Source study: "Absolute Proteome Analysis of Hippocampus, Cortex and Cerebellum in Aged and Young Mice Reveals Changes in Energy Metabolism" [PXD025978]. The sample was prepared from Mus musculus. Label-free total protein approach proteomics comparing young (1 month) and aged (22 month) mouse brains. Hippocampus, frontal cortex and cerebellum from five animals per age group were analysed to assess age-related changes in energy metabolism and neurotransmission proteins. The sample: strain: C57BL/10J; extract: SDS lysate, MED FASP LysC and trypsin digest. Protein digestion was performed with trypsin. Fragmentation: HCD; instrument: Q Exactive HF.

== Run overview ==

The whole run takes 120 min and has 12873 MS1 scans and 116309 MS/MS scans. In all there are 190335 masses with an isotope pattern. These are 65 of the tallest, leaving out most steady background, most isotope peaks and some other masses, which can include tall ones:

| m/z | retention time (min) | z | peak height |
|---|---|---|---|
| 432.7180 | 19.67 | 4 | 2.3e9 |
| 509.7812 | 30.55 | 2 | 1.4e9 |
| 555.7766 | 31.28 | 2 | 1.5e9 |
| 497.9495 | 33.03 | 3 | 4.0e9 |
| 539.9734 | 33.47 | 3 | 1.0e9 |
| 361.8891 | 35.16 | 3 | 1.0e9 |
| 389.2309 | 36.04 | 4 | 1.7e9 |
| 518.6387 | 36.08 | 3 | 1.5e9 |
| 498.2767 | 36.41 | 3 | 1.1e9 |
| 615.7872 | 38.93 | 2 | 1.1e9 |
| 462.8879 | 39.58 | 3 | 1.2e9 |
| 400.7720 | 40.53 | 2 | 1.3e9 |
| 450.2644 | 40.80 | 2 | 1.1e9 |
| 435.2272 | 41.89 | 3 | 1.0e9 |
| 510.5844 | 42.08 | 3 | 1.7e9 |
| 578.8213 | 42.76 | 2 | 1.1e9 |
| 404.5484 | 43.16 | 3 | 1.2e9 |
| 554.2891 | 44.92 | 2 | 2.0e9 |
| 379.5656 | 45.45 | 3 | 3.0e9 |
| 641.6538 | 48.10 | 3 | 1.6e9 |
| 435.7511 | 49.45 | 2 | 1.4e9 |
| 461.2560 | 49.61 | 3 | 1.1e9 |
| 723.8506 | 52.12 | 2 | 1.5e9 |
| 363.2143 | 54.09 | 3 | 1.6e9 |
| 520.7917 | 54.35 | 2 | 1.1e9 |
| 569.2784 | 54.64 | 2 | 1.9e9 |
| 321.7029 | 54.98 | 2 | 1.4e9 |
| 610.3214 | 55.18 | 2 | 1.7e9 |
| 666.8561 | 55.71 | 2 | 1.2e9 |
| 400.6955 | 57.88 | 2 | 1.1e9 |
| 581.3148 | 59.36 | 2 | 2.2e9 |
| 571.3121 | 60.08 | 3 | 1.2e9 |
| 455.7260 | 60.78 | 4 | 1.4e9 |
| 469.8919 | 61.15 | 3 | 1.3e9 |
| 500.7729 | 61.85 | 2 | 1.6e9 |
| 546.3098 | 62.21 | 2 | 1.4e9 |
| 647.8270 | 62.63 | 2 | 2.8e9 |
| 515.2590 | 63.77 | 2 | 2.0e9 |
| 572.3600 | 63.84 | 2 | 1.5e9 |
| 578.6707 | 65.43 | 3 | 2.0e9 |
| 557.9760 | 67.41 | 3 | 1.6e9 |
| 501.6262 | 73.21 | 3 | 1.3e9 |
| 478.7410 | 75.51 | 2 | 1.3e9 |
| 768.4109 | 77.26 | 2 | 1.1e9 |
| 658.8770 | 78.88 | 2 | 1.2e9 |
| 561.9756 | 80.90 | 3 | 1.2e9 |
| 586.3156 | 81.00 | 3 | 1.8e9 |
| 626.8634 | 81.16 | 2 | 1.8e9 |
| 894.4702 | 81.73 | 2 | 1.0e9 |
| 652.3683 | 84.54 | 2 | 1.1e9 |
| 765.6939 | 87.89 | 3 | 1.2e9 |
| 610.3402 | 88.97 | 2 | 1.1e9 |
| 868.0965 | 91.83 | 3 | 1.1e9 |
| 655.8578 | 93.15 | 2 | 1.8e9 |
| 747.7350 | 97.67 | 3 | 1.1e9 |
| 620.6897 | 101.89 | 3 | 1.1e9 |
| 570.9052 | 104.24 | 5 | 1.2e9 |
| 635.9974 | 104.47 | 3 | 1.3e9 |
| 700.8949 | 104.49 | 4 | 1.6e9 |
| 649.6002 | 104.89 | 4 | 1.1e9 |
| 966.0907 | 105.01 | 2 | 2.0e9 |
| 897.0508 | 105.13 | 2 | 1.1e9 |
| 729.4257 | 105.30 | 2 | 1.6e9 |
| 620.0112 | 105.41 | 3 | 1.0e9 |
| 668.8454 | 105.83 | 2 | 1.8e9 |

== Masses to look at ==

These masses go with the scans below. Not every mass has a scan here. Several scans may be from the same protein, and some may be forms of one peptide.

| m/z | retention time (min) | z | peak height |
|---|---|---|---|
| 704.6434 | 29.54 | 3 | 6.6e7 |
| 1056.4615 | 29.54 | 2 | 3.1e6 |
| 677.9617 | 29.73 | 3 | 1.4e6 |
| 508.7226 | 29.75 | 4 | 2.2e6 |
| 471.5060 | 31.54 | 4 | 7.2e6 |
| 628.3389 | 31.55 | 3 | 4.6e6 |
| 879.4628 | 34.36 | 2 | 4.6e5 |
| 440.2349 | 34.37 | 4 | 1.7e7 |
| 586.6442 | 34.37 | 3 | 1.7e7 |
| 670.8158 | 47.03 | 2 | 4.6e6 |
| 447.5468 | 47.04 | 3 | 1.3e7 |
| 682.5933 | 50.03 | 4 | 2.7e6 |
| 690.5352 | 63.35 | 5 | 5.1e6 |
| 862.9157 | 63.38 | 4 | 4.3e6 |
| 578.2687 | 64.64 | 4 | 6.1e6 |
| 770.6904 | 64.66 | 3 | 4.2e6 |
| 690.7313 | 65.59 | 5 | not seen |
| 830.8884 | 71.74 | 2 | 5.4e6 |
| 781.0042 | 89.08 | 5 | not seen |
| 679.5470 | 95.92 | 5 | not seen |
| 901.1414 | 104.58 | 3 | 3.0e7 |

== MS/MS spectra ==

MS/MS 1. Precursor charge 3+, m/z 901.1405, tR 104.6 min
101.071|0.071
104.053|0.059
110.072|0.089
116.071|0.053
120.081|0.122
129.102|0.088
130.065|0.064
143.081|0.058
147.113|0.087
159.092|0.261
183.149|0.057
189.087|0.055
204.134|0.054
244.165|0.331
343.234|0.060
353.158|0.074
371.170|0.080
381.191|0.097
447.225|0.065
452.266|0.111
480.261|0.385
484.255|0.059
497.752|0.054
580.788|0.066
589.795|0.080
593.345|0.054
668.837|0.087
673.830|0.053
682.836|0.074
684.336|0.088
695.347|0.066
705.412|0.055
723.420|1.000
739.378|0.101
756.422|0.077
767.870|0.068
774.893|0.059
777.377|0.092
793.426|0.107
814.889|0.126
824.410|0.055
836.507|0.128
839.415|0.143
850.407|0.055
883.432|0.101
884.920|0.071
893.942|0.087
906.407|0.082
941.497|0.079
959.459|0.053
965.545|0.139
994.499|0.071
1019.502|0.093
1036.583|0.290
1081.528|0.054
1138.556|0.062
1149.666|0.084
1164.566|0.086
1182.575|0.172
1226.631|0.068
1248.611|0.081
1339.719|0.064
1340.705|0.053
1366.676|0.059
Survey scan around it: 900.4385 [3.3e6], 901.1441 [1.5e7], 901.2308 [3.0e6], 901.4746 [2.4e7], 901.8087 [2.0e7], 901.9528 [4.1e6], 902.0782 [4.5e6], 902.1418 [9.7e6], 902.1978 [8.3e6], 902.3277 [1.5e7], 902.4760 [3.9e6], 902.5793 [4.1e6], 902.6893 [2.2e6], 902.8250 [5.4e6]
First choice: STPPTRNEPTTPSWLAEIPPWVPK
Assignment confidence: confident
Peak labels: 723.42 y6, 480.26 int(PPWV), 244.17 y2, 1036.58 y9, 159.09 imm W, 1182.58 b11, 965.55 y8, 836.51 y7, 883.43 b8, 381.19 int(PPW), 684.34 int(PSWLAE), 129.10 y1-H2O, 147.11 y1, 1164.57 b11-H2O, 1149.67 y10, 371.17 int(PSW), 353.16 int(PSW-H2O), 767.87 b14-H2O²⁺, 695.35 int(PPTRNE), 343.23 y3, 484.26 int(PSWL), 189.09 b2, 824.41 b15-H2O²⁺, 1081.53 b10

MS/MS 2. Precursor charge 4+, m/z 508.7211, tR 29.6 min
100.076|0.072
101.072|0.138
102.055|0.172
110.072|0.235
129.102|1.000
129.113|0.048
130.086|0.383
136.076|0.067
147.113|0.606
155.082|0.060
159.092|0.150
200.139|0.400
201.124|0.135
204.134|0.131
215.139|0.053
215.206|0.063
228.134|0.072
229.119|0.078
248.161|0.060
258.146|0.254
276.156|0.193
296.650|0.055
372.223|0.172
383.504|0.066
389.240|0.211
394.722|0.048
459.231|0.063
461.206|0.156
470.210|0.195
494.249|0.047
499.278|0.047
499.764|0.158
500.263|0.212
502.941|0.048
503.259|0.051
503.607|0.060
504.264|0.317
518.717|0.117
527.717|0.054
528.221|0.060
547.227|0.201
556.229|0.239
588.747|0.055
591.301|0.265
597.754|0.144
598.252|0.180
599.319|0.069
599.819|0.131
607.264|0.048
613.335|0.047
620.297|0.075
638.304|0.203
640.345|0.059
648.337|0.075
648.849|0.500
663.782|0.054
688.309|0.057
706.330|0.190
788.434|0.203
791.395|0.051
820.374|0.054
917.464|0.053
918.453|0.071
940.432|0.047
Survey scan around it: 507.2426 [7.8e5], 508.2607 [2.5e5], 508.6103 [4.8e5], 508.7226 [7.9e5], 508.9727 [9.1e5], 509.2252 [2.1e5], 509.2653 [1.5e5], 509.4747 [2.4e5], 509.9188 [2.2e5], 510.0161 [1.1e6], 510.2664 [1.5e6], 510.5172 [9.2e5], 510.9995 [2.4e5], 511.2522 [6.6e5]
First choice: EAGRSHWDDGTNDSDLEK
Assignment confidence: confident
Peak labels: 129.10 y1-H2O, 147.11 y1, 130.09 y1-NH3, 504.26 y4, 591.30 y5, 258.15 y2-H2O, 556.23 b10²⁺, 110.07 imm H, 389.24 y3, 638.30 b6, 547.23 y10²⁺, 470.21 b8²⁺, 276.16 y2, 706.33 y6, 598.25 b11-NH3²⁺, 102.06 a1, 461.21 y8²⁺, 159.09 imm W, 597.75 b11-H2O²⁺, 201.12 int(DL-CO), 518.72 b9-H2O²⁺, 229.12 int(DL), 620.30 b6-H2O, 528.22 b9²⁺ iso1, 688.31 y6-H2O, 820.37 y7, 527.72 b9²⁺, 663.78 b12²⁺, 129.11 imm R

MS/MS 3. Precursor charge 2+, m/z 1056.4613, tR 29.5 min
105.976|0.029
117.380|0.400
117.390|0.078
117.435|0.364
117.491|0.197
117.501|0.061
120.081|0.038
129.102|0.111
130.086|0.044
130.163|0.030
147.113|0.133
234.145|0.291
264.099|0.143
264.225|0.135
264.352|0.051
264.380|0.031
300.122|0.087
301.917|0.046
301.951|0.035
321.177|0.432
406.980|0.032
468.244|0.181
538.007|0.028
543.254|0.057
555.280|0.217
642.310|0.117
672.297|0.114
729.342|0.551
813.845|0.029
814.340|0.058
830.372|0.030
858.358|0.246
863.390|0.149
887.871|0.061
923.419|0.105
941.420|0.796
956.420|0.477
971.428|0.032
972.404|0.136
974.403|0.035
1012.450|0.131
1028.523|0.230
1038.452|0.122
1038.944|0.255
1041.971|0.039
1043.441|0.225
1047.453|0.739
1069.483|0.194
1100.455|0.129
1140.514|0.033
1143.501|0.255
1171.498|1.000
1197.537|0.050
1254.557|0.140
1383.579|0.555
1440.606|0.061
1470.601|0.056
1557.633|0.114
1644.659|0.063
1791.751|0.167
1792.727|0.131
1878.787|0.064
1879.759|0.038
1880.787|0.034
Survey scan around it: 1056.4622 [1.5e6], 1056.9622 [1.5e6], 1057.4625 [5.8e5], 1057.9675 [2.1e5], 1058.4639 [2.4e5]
First choice: AEGEREGEGGAGAPDSSSFSSK
Assignment confidence: confident
Peak labels: 1171.50 b13, 941.42 y9, 1047.45 prec-H2O²⁺, 1383.58 b15, 729.34 y7, 956.42 y20²⁺, 321.18 y3, 234.15 y2, 1143.50 a13, 858.36 b8, 1043.44 b11, 555.28 y5, 1069.48 y11, 468.24 y4, 1791.75 b19, 863.39 y18²⁺, 1254.56 y14, 972.40 b10, 147.11 y1, 1012.45 y10, 1100.46 b12, 642.31 y6, 672.30 b6, 1557.63 b17, 129.10 y1-H2O, 923.42 y9-H2O, 300.12 int(PDS), 1878.79 b20, 1644.66 b18, 1440.61 y16, 887.87 b19-NH3²⁺, 814.34 b18-NH3²⁺, 543.25 b5, 1470.60 b16, 1197.54 y13, 130.09 y1-NH3, 120.08 imm F, 974.40 b21-H2O²⁺, 1140.51 y12, 813.85 b18-H2O²⁺

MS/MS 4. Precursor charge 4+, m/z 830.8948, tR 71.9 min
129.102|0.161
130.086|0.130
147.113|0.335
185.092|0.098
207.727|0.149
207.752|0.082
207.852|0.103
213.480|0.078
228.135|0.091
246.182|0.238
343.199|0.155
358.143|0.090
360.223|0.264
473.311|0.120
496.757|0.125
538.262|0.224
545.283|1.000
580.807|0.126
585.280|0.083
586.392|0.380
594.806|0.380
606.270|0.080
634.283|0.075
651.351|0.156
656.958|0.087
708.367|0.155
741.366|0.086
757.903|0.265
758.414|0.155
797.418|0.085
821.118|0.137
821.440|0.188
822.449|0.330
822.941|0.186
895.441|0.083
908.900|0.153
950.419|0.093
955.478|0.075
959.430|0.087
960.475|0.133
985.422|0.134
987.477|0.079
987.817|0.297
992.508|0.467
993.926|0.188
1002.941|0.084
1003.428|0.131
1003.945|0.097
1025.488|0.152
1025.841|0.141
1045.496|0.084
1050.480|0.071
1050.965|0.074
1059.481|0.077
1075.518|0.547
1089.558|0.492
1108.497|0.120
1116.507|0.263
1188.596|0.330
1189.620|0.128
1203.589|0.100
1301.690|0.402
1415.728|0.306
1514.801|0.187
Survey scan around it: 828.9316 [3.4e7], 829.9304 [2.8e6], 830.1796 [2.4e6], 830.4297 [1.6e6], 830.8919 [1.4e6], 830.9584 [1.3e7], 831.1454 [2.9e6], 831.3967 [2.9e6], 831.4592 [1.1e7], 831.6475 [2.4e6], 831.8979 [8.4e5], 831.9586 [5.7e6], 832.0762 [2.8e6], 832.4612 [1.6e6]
First choice: PSPFLSHSGDHEANGPGETSLNPPGFATATAEK
Assignment confidence: fairly confident
Peak labels: 545.28 y11²⁺, 1089.56 y11, 992.51 y10, 147.11 y1, 1116.51 b22²⁺, 993.93 b20-H2O²⁺, 129.10 y1-H2O, 908.90 b18²⁺, 130.09 y1-NH3, 496.76 y10²⁺, 185.09 b2, 950.42 b19-H2O²⁺, 959.43 b19²⁺, 1002.94 b20²⁺, 606.27 b18³⁺, 1059.48 b21²⁺, 1050.97 b21-NH3²⁺, 1050.48 b21-H2O²⁺

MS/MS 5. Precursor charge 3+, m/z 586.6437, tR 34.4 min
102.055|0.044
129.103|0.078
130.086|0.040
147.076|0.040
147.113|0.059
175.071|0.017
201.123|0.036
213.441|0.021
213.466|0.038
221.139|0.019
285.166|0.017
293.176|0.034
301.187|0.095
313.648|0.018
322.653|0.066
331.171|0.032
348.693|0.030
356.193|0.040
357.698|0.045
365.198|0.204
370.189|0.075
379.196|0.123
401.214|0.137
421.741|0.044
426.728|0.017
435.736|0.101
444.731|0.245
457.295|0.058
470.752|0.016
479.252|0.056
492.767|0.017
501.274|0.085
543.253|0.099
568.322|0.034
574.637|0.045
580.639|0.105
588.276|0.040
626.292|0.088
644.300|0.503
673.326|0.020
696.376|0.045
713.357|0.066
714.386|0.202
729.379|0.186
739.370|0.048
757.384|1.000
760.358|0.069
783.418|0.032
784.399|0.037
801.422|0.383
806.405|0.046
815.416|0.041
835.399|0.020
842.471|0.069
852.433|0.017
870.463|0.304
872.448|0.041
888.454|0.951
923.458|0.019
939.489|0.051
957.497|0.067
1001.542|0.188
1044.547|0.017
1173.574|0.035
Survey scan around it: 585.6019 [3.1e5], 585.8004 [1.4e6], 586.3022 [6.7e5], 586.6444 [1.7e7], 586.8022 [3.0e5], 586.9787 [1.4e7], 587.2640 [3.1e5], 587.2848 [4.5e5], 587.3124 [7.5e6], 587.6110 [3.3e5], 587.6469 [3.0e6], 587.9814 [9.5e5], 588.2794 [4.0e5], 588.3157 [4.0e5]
First choice: SSRPDTLLSSEQRPGK
Assignment confidence: confident
Peak labels: 757.38 b7, 888.45 y8, 644.30 b6, 801.42 y7, 870.46 b8, 444.73 y8²⁺, 714.39 y6, 1001.54 y9, 729.38 b13²⁺, 401.21 y7²⁺, 379.20 b7²⁺, 580.64 prec-H2O³⁺, 435.74 b8²⁺, 543.25 b5, 301.19 y3, 626.29 b6-H2O, 501.27 y9²⁺, 129.10 y1-H2O, 370.19 b7-H2O²⁺, 842.47 a8, 957.50 b9, 322.65 b6²⁺, 147.11 y1, 457.30 y4, 479.25 b9²⁺, 939.49 b9-H2O, 739.37 b7-H2O, 806.41 b15²⁺, 696.38 y6-H2O, 357.70 y6²⁺, 102.06 imm E, 130.09 y1-NH3, 147.08 a2, 784.40 y7-NH3, 201.12 int(LS), 1173.57 b11, 293.18 y5²⁺, 568.32 y5-NH3, 783.42 y7-H2O, 331.17 b3, 348.69 y6-H2O²⁺, 313.65 b6-H2O²⁺, 175.07 b2, 426.73 b8-H2O²⁺, 285.17 int(QR)

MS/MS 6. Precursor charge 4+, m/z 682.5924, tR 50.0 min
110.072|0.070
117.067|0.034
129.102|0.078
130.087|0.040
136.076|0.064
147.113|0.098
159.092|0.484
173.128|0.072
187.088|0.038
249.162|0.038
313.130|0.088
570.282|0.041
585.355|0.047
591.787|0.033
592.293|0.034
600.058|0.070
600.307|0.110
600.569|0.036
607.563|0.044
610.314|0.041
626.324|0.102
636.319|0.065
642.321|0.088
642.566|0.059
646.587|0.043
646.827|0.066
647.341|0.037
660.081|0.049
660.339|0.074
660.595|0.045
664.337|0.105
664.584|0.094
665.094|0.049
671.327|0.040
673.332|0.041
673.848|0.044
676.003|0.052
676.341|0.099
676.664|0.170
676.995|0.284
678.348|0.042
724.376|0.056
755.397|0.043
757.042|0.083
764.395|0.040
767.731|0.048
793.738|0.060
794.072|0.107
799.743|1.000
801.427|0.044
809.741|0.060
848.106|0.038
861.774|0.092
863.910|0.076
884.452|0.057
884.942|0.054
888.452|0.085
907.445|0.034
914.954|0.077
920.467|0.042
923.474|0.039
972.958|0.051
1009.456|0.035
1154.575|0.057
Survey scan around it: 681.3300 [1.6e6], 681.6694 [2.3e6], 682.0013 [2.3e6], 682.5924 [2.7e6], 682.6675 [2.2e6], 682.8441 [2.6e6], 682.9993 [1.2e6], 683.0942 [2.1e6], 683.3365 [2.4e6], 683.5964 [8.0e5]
Compared with scan 5, this peptide measures about 969.43 Da heavier. Shared peaks include that scan's y1, y7 and y8. Moved by the same mass, divided by the ion's charge: scan 5's b7²⁺ to 863.91 (b16²⁺ here), b8²⁺ to 920.47 (b17²⁺ here).
First choice: GSWPEGAERSSRPDTLLSSEQRPGK
Assignment confidence: fairly confident
Peak labels: 799.74 y22³⁺, 159.09 imm W, 600.31 y22⁴⁺ iso1, 147.11 y1, 861.77 y23³⁺, 313.13 b3-H2O, 888.45 y8, 129.10 y1-H2O, 863.91 b16²⁺, 600.06 y22⁴⁺, 809.74 b22³⁺, 724.38 y20³⁺, 585.36 y5, 801.43 y7, 920.47 b17²⁺, 678.35 prec-NH3⁴⁺, 130.09 y1-NH3, 117.07 a2

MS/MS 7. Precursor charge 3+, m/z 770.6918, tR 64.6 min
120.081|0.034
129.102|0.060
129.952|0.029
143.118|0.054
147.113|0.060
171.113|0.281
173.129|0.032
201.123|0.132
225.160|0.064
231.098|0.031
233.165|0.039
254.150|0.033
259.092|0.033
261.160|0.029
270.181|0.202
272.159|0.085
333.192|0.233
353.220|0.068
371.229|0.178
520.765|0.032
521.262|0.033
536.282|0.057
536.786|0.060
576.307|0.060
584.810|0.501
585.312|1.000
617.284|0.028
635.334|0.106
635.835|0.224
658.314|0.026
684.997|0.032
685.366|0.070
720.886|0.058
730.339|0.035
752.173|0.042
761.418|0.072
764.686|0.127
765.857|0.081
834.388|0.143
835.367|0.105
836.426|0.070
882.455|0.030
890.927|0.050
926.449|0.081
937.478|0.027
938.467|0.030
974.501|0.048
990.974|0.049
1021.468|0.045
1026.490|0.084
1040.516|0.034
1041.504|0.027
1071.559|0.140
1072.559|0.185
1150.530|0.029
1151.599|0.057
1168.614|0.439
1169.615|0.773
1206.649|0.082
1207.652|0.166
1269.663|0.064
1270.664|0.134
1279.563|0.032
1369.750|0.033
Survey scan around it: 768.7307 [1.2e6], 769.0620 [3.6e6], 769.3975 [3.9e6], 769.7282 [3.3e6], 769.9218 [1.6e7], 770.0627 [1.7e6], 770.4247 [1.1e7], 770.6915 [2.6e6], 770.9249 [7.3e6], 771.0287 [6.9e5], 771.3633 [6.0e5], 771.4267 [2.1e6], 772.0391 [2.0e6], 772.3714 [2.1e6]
First choice: EEAEALHAWERGSWPEGAER
Assignment confidence: fairly confident
Peak labels: 834.39 y14²⁺, 764.69 prec-H2O³⁺, 1026.49 y18²⁺, 926.45 y16²⁺, 765.86 y13²⁺, 890.93 y15²⁺, 990.97 y17²⁺, 730.34 y12²⁺, 259.09 b2, 231.10 a2, 658.31 y6

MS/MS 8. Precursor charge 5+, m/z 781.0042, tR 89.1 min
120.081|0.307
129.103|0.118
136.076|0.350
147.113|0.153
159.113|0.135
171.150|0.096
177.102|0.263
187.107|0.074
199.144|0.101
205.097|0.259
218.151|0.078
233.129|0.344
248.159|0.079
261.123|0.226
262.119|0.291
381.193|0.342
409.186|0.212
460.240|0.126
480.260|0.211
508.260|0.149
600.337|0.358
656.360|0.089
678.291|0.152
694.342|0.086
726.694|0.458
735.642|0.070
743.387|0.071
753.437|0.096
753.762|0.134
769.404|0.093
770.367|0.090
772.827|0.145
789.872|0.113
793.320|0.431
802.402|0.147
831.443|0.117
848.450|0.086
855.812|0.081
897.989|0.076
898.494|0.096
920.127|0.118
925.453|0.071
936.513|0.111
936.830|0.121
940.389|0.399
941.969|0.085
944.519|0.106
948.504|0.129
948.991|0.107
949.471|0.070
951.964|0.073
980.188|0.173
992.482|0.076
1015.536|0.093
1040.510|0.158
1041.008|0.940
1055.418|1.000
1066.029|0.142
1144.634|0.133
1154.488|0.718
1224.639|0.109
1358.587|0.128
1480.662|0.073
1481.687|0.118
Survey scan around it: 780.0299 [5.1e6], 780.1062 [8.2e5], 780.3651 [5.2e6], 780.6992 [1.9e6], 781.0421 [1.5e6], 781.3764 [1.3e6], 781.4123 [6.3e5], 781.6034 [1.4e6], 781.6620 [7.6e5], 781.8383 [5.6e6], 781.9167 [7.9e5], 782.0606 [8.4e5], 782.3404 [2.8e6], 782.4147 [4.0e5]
First choice: LTRSPFEIISPPASPPEMTGQRVPSAPGQESPVPDTK
Assignment confidence: fairly confident
Peak labels: 120.08 imm F, 147.11 y1, 802.40 y23³⁺, 1144.63 b10, 460.24 y4, 129.10 y1-H2O, 831.44 b7, 1224.64 b11-NH3, 944.52 b8, 656.36 y6, 248.16 y2, 743.39 y7

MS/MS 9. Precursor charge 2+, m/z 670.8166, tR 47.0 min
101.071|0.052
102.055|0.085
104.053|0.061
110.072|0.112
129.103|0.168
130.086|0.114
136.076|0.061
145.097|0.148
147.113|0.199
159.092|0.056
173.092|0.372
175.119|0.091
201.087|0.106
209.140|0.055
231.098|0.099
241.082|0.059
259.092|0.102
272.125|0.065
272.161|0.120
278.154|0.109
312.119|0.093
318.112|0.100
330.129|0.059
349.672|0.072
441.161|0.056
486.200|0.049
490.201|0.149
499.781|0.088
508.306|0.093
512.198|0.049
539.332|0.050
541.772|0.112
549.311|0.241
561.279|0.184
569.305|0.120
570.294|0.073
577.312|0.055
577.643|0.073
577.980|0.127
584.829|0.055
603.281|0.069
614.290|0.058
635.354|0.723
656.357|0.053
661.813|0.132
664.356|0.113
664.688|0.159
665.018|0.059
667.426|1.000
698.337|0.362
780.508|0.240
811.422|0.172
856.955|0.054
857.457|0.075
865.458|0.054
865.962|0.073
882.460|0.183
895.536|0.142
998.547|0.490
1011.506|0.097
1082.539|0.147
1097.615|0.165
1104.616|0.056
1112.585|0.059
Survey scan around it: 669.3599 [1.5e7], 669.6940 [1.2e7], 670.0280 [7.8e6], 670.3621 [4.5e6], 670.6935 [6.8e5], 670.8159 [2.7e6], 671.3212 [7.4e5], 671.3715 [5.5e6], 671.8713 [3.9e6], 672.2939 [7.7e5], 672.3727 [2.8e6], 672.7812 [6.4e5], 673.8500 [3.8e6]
Relative to scan 7, the neutral mass is about 969.43 Da lighter. Shared peaks include scan 7's b2. Moved by the same mass, divided by the ion's charge: that scan's y14²⁺ to 349.67 (y5²⁺ here), y18²⁺ to 541.77 (y9²⁺ here).
First choice: EEAEALHAWER
Assignment confidence: confident
Peak labels: 698.34 y5, 561.28 y4, 882.46 y7, 811.42 y6, 1082.54 y9, 661.81 prec-H2O²⁺, 541.77 y9²⁺, 110.07 imm H, 259.09 b2, 231.10 a2, 1011.51 y8, 312.12 b3-H2O, 175.12 y1, 102.06 a1, 349.67 y5²⁺, 272.13 int(AEA), 241.08 b2-H2O, 330.13 b3, 159.09 imm W, 441.16 b4-H2O, 512.20 b5-H2O

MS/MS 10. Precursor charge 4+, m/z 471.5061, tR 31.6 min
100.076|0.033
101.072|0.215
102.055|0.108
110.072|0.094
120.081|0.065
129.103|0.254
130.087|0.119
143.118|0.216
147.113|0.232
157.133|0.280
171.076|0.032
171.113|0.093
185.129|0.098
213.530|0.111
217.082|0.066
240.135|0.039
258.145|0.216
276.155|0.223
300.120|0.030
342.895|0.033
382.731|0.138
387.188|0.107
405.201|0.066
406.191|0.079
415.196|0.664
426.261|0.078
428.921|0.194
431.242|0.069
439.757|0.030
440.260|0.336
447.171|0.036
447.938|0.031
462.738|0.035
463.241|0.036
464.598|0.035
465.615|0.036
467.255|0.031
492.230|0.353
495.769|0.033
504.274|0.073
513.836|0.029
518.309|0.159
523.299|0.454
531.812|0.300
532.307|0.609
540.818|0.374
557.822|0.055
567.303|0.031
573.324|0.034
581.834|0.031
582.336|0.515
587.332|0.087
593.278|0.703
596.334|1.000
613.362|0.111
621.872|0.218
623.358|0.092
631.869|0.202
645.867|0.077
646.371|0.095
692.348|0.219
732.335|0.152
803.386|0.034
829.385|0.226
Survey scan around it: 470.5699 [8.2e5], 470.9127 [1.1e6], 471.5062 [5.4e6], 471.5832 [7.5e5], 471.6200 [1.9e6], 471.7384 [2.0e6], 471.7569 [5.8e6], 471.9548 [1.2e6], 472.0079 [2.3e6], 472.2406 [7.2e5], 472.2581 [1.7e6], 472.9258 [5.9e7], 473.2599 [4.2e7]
First choice: ALPRPRSTPSQVTSEEK
Assignment confidence: confident
Peak labels: 596.33 b11²⁺, 593.28 y5, 532.31 b10²⁺, 523.30 b10-H2O²⁺, 492.23 y4, 440.26 b8²⁺, 157.13 a2, 129.10 y1-H2O, 147.11 y1, 276.16 y2, 692.35 y6, 258.15 y2-H2O, 101.07 imm Q, 518.31 b5-NH3, 130.09 y1-NH3, 102.06 imm E, 387.19 y3-H2O, 185.13 b2, 646.37 b12²⁺ iso1, 587.33 b11-H2O²⁺, 645.87 b12²⁺, 405.20 y3, 217.08 int(SE), 447.17 int(TSEE), 464.60 b13³⁺, 803.39 y7-NH3, 467.26 prec-NH3⁴⁺

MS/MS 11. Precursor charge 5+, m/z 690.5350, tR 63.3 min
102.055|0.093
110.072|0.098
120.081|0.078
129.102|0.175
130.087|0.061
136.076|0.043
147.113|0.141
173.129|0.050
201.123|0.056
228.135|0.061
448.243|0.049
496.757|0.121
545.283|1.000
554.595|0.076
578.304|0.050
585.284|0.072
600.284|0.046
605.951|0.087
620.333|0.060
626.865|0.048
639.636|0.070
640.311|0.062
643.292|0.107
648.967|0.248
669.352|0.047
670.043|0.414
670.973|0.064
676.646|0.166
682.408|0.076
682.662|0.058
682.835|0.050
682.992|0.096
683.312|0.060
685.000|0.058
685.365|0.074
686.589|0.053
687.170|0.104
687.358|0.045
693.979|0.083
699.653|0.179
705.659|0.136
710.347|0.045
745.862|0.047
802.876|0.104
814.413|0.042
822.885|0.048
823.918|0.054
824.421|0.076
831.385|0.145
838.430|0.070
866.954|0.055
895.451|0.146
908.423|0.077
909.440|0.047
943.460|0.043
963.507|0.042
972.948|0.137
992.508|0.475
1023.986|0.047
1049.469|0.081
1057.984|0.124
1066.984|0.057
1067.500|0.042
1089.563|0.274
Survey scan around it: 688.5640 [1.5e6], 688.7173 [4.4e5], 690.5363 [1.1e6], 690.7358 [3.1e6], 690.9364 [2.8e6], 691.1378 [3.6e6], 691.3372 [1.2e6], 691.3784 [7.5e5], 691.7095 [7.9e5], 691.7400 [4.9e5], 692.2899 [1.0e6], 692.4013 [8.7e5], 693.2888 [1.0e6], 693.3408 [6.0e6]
Compared with scan 4, the neutral mass is about 128.09 Da heavier. Recurring here: scan 4's y1, y10, y10²⁺, y11 and y11²⁺. Shifted by that mass, divided by the ion's charge: that scan's b18²⁺ to 972.95 (b19²⁺ here), b18³⁺ to 648.97 (b19³⁺ here), b20²⁺ to 1066.98 (b21²⁺ here).
First choice: KPSPFLSHSGDHEANGPGETSLNPPGFATATAEK
Assignment confidence: fairly confident
Peak labels: 545.28 y11²⁺, 992.51 y10, 1089.56 y11, 648.97 b19³⁺, 129.10 y1-H2O, 895.45 y9, 831.39 b16²⁺, 147.11 y1, 972.95 b19²⁺, 1057.98 b21-H2O²⁺, 496.76 y10²⁺, 802.88 b15²⁺, 110.07 imm H, 682.99 b20³⁺ iso1, 102.06 imm E, 605.95 b18³⁺, 120.08 imm F, 908.42 b18²⁺, 554.60 b16³⁺, 838.43 y8, 130.09 y1-NH3, 228.14 int(LN), 620.33 y6, 682.66 b20³⁺, 1066.98 b21²⁺, 201.12 int(LS), 173.13 int(LS-CO), 448.24 y4, 822.89 b16-NH3²⁺, 745.86 b14²⁺, 710.35 b13²⁺, 963.51 b9-H2O

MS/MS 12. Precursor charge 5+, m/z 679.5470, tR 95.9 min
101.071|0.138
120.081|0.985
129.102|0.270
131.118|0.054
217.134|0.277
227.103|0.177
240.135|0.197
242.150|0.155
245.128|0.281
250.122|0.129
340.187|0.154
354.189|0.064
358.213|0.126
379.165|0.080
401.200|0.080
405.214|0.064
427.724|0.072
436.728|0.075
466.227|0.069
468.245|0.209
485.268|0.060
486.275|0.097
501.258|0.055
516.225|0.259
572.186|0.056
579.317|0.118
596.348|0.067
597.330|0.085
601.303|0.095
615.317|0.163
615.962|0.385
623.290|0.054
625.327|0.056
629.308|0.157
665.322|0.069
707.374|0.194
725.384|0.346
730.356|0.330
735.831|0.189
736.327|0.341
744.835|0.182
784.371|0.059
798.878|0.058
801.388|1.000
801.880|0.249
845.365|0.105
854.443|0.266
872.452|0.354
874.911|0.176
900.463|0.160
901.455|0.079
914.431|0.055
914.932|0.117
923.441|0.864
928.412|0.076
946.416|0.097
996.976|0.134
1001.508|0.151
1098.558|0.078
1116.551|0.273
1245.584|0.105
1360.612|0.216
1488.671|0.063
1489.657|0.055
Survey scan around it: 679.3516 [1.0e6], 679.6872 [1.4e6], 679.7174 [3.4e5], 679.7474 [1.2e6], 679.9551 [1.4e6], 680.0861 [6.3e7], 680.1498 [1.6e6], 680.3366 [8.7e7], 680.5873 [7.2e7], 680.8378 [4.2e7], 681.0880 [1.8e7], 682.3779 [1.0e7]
First choice: unidentified

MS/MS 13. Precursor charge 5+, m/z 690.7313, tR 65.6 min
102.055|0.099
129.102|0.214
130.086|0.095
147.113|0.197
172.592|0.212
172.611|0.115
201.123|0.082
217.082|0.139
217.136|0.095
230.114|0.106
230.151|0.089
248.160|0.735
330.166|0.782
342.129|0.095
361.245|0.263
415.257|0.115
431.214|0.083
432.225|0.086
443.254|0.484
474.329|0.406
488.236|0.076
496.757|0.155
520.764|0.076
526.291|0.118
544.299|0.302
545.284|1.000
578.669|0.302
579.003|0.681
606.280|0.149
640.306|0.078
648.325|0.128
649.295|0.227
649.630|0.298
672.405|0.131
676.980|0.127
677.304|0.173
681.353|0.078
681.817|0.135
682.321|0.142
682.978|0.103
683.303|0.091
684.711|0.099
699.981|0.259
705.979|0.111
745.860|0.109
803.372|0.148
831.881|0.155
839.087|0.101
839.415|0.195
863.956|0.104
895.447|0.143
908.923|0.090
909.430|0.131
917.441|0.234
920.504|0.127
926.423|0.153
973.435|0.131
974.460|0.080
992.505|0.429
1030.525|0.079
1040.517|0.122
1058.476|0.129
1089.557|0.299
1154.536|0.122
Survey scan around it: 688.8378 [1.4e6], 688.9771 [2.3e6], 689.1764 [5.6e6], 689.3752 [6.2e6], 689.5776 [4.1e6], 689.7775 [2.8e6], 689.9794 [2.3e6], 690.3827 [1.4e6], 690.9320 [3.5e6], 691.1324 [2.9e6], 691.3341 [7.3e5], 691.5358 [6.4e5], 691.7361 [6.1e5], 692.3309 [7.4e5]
Relative to scan 11, this peptide measures about 0.98 Da heavier. The peaks in common include that scan's b14²⁺, y1, y9, y10, y10²⁺, y11 and y11²⁺. Moved by the same mass, divided by the ion's charge: scan 11's b15²⁺ to 803.37, b16²⁺ to 831.88, b18²⁺ to 908.92, b18³⁺ to 606.28, b19²⁺ to 973.44.
First choice: KPSPFLSHSGDHEAN(deam)GPGETSLNPPGFATATAEK
Assignment confidence: leaning
Peak labels: 545.28 y11²⁺, 330.17 y3-NH3, 992.51 y10, 1089.56 y11, 649.63 b19³⁺ iso1, 649.30 b19³⁺, 129.10 y1-H2O, 147.11 y1, 496.76 y10²⁺, 831.88 b16²⁺, 606.28 b18³⁺, 803.37 b15²⁺, 895.45 y9, 909.43 b18²⁺ iso1, 973.44 b19²⁺, 1058.48 b21-H2O²⁺, 745.86 b14²⁺, 682.98 b20³⁺, 102.06 imm E, 130.09 y1-NH3, 908.92 b18²⁺, 431.21 y4-NH3

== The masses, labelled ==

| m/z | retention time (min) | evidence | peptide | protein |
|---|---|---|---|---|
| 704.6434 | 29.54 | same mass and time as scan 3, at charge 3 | AEGEREGEGGAGAPDSSSFSSK | Map1a |
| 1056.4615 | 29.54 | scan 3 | AEGEREGEGGAGAPDSSSFSSK | Map1a |
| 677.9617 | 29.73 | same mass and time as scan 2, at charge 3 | EAGRSHWDDGTNDSDLEK | Map1a |
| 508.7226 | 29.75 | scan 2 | EAGRSHWDDGTNDSDLEK | Map1a |
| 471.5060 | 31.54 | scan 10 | ALPRPRSTPSQVTSEEK | Map1a |
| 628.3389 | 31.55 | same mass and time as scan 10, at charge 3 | ALPRPRSTPSQVTSEEK | Map1a |
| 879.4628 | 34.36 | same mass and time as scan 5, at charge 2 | SSRPDTLLSSEQRPGK | Map1a |
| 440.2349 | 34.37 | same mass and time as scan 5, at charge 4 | SSRPDTLLSSEQRPGK | Map1a |
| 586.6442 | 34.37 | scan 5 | SSRPDTLLSSEQRPGK | Map1a |
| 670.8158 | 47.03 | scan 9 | EEAEALHAWER | Map1a |
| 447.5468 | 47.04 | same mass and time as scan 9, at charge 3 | EEAEALHAWER | Map1a |
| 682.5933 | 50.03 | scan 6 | GSWPEGAERSSRPDTLLSSEQRPGK | Map1a |
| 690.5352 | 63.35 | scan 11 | KPSPFLSHSGDHEANGPGETSLNPPGFATATAEK | Map1a |
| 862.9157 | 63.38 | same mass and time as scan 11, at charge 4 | KPSPFLSHSGDHEANGPGETSLNPPGFATATAEK | Map1a |
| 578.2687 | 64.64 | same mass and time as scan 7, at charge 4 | EEAEALHAWERGSWPEGAER | Map1a |
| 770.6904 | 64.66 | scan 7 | EEAEALHAWERGSWPEGAER | Map1a |
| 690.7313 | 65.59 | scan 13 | KPSPFLSHSGDHEAN(deam)GPGETSLNPPGFATATAEK (uncertain) | Map1a, if the peptide is right |
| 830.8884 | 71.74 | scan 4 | PSPFLSHSGDHEANGPGETSLNPPGFATATAEK | Map1a |
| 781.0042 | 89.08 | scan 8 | LTRSPFEIISPPASPPEMTGQRVPSAPGQESPVPDTK | Map1a |
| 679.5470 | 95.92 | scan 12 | unlabelled | - |
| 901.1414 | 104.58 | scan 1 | STPPTRNEPTTPSWLAEIPPWVPK | Map1a |

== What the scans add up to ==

- Scans 1, 2, 3, 4, 5, 6, 7, 8, 9, 10 and 11: 11 peptides of Microtubule-associated protein 1A (Map1a, Q9QYR6). These scans cover residues 1759-1819, 1883-1904, 2069-2086, 2324-2393 and 2617-2633 of its 2776 residues. Scan 13 may belong here too.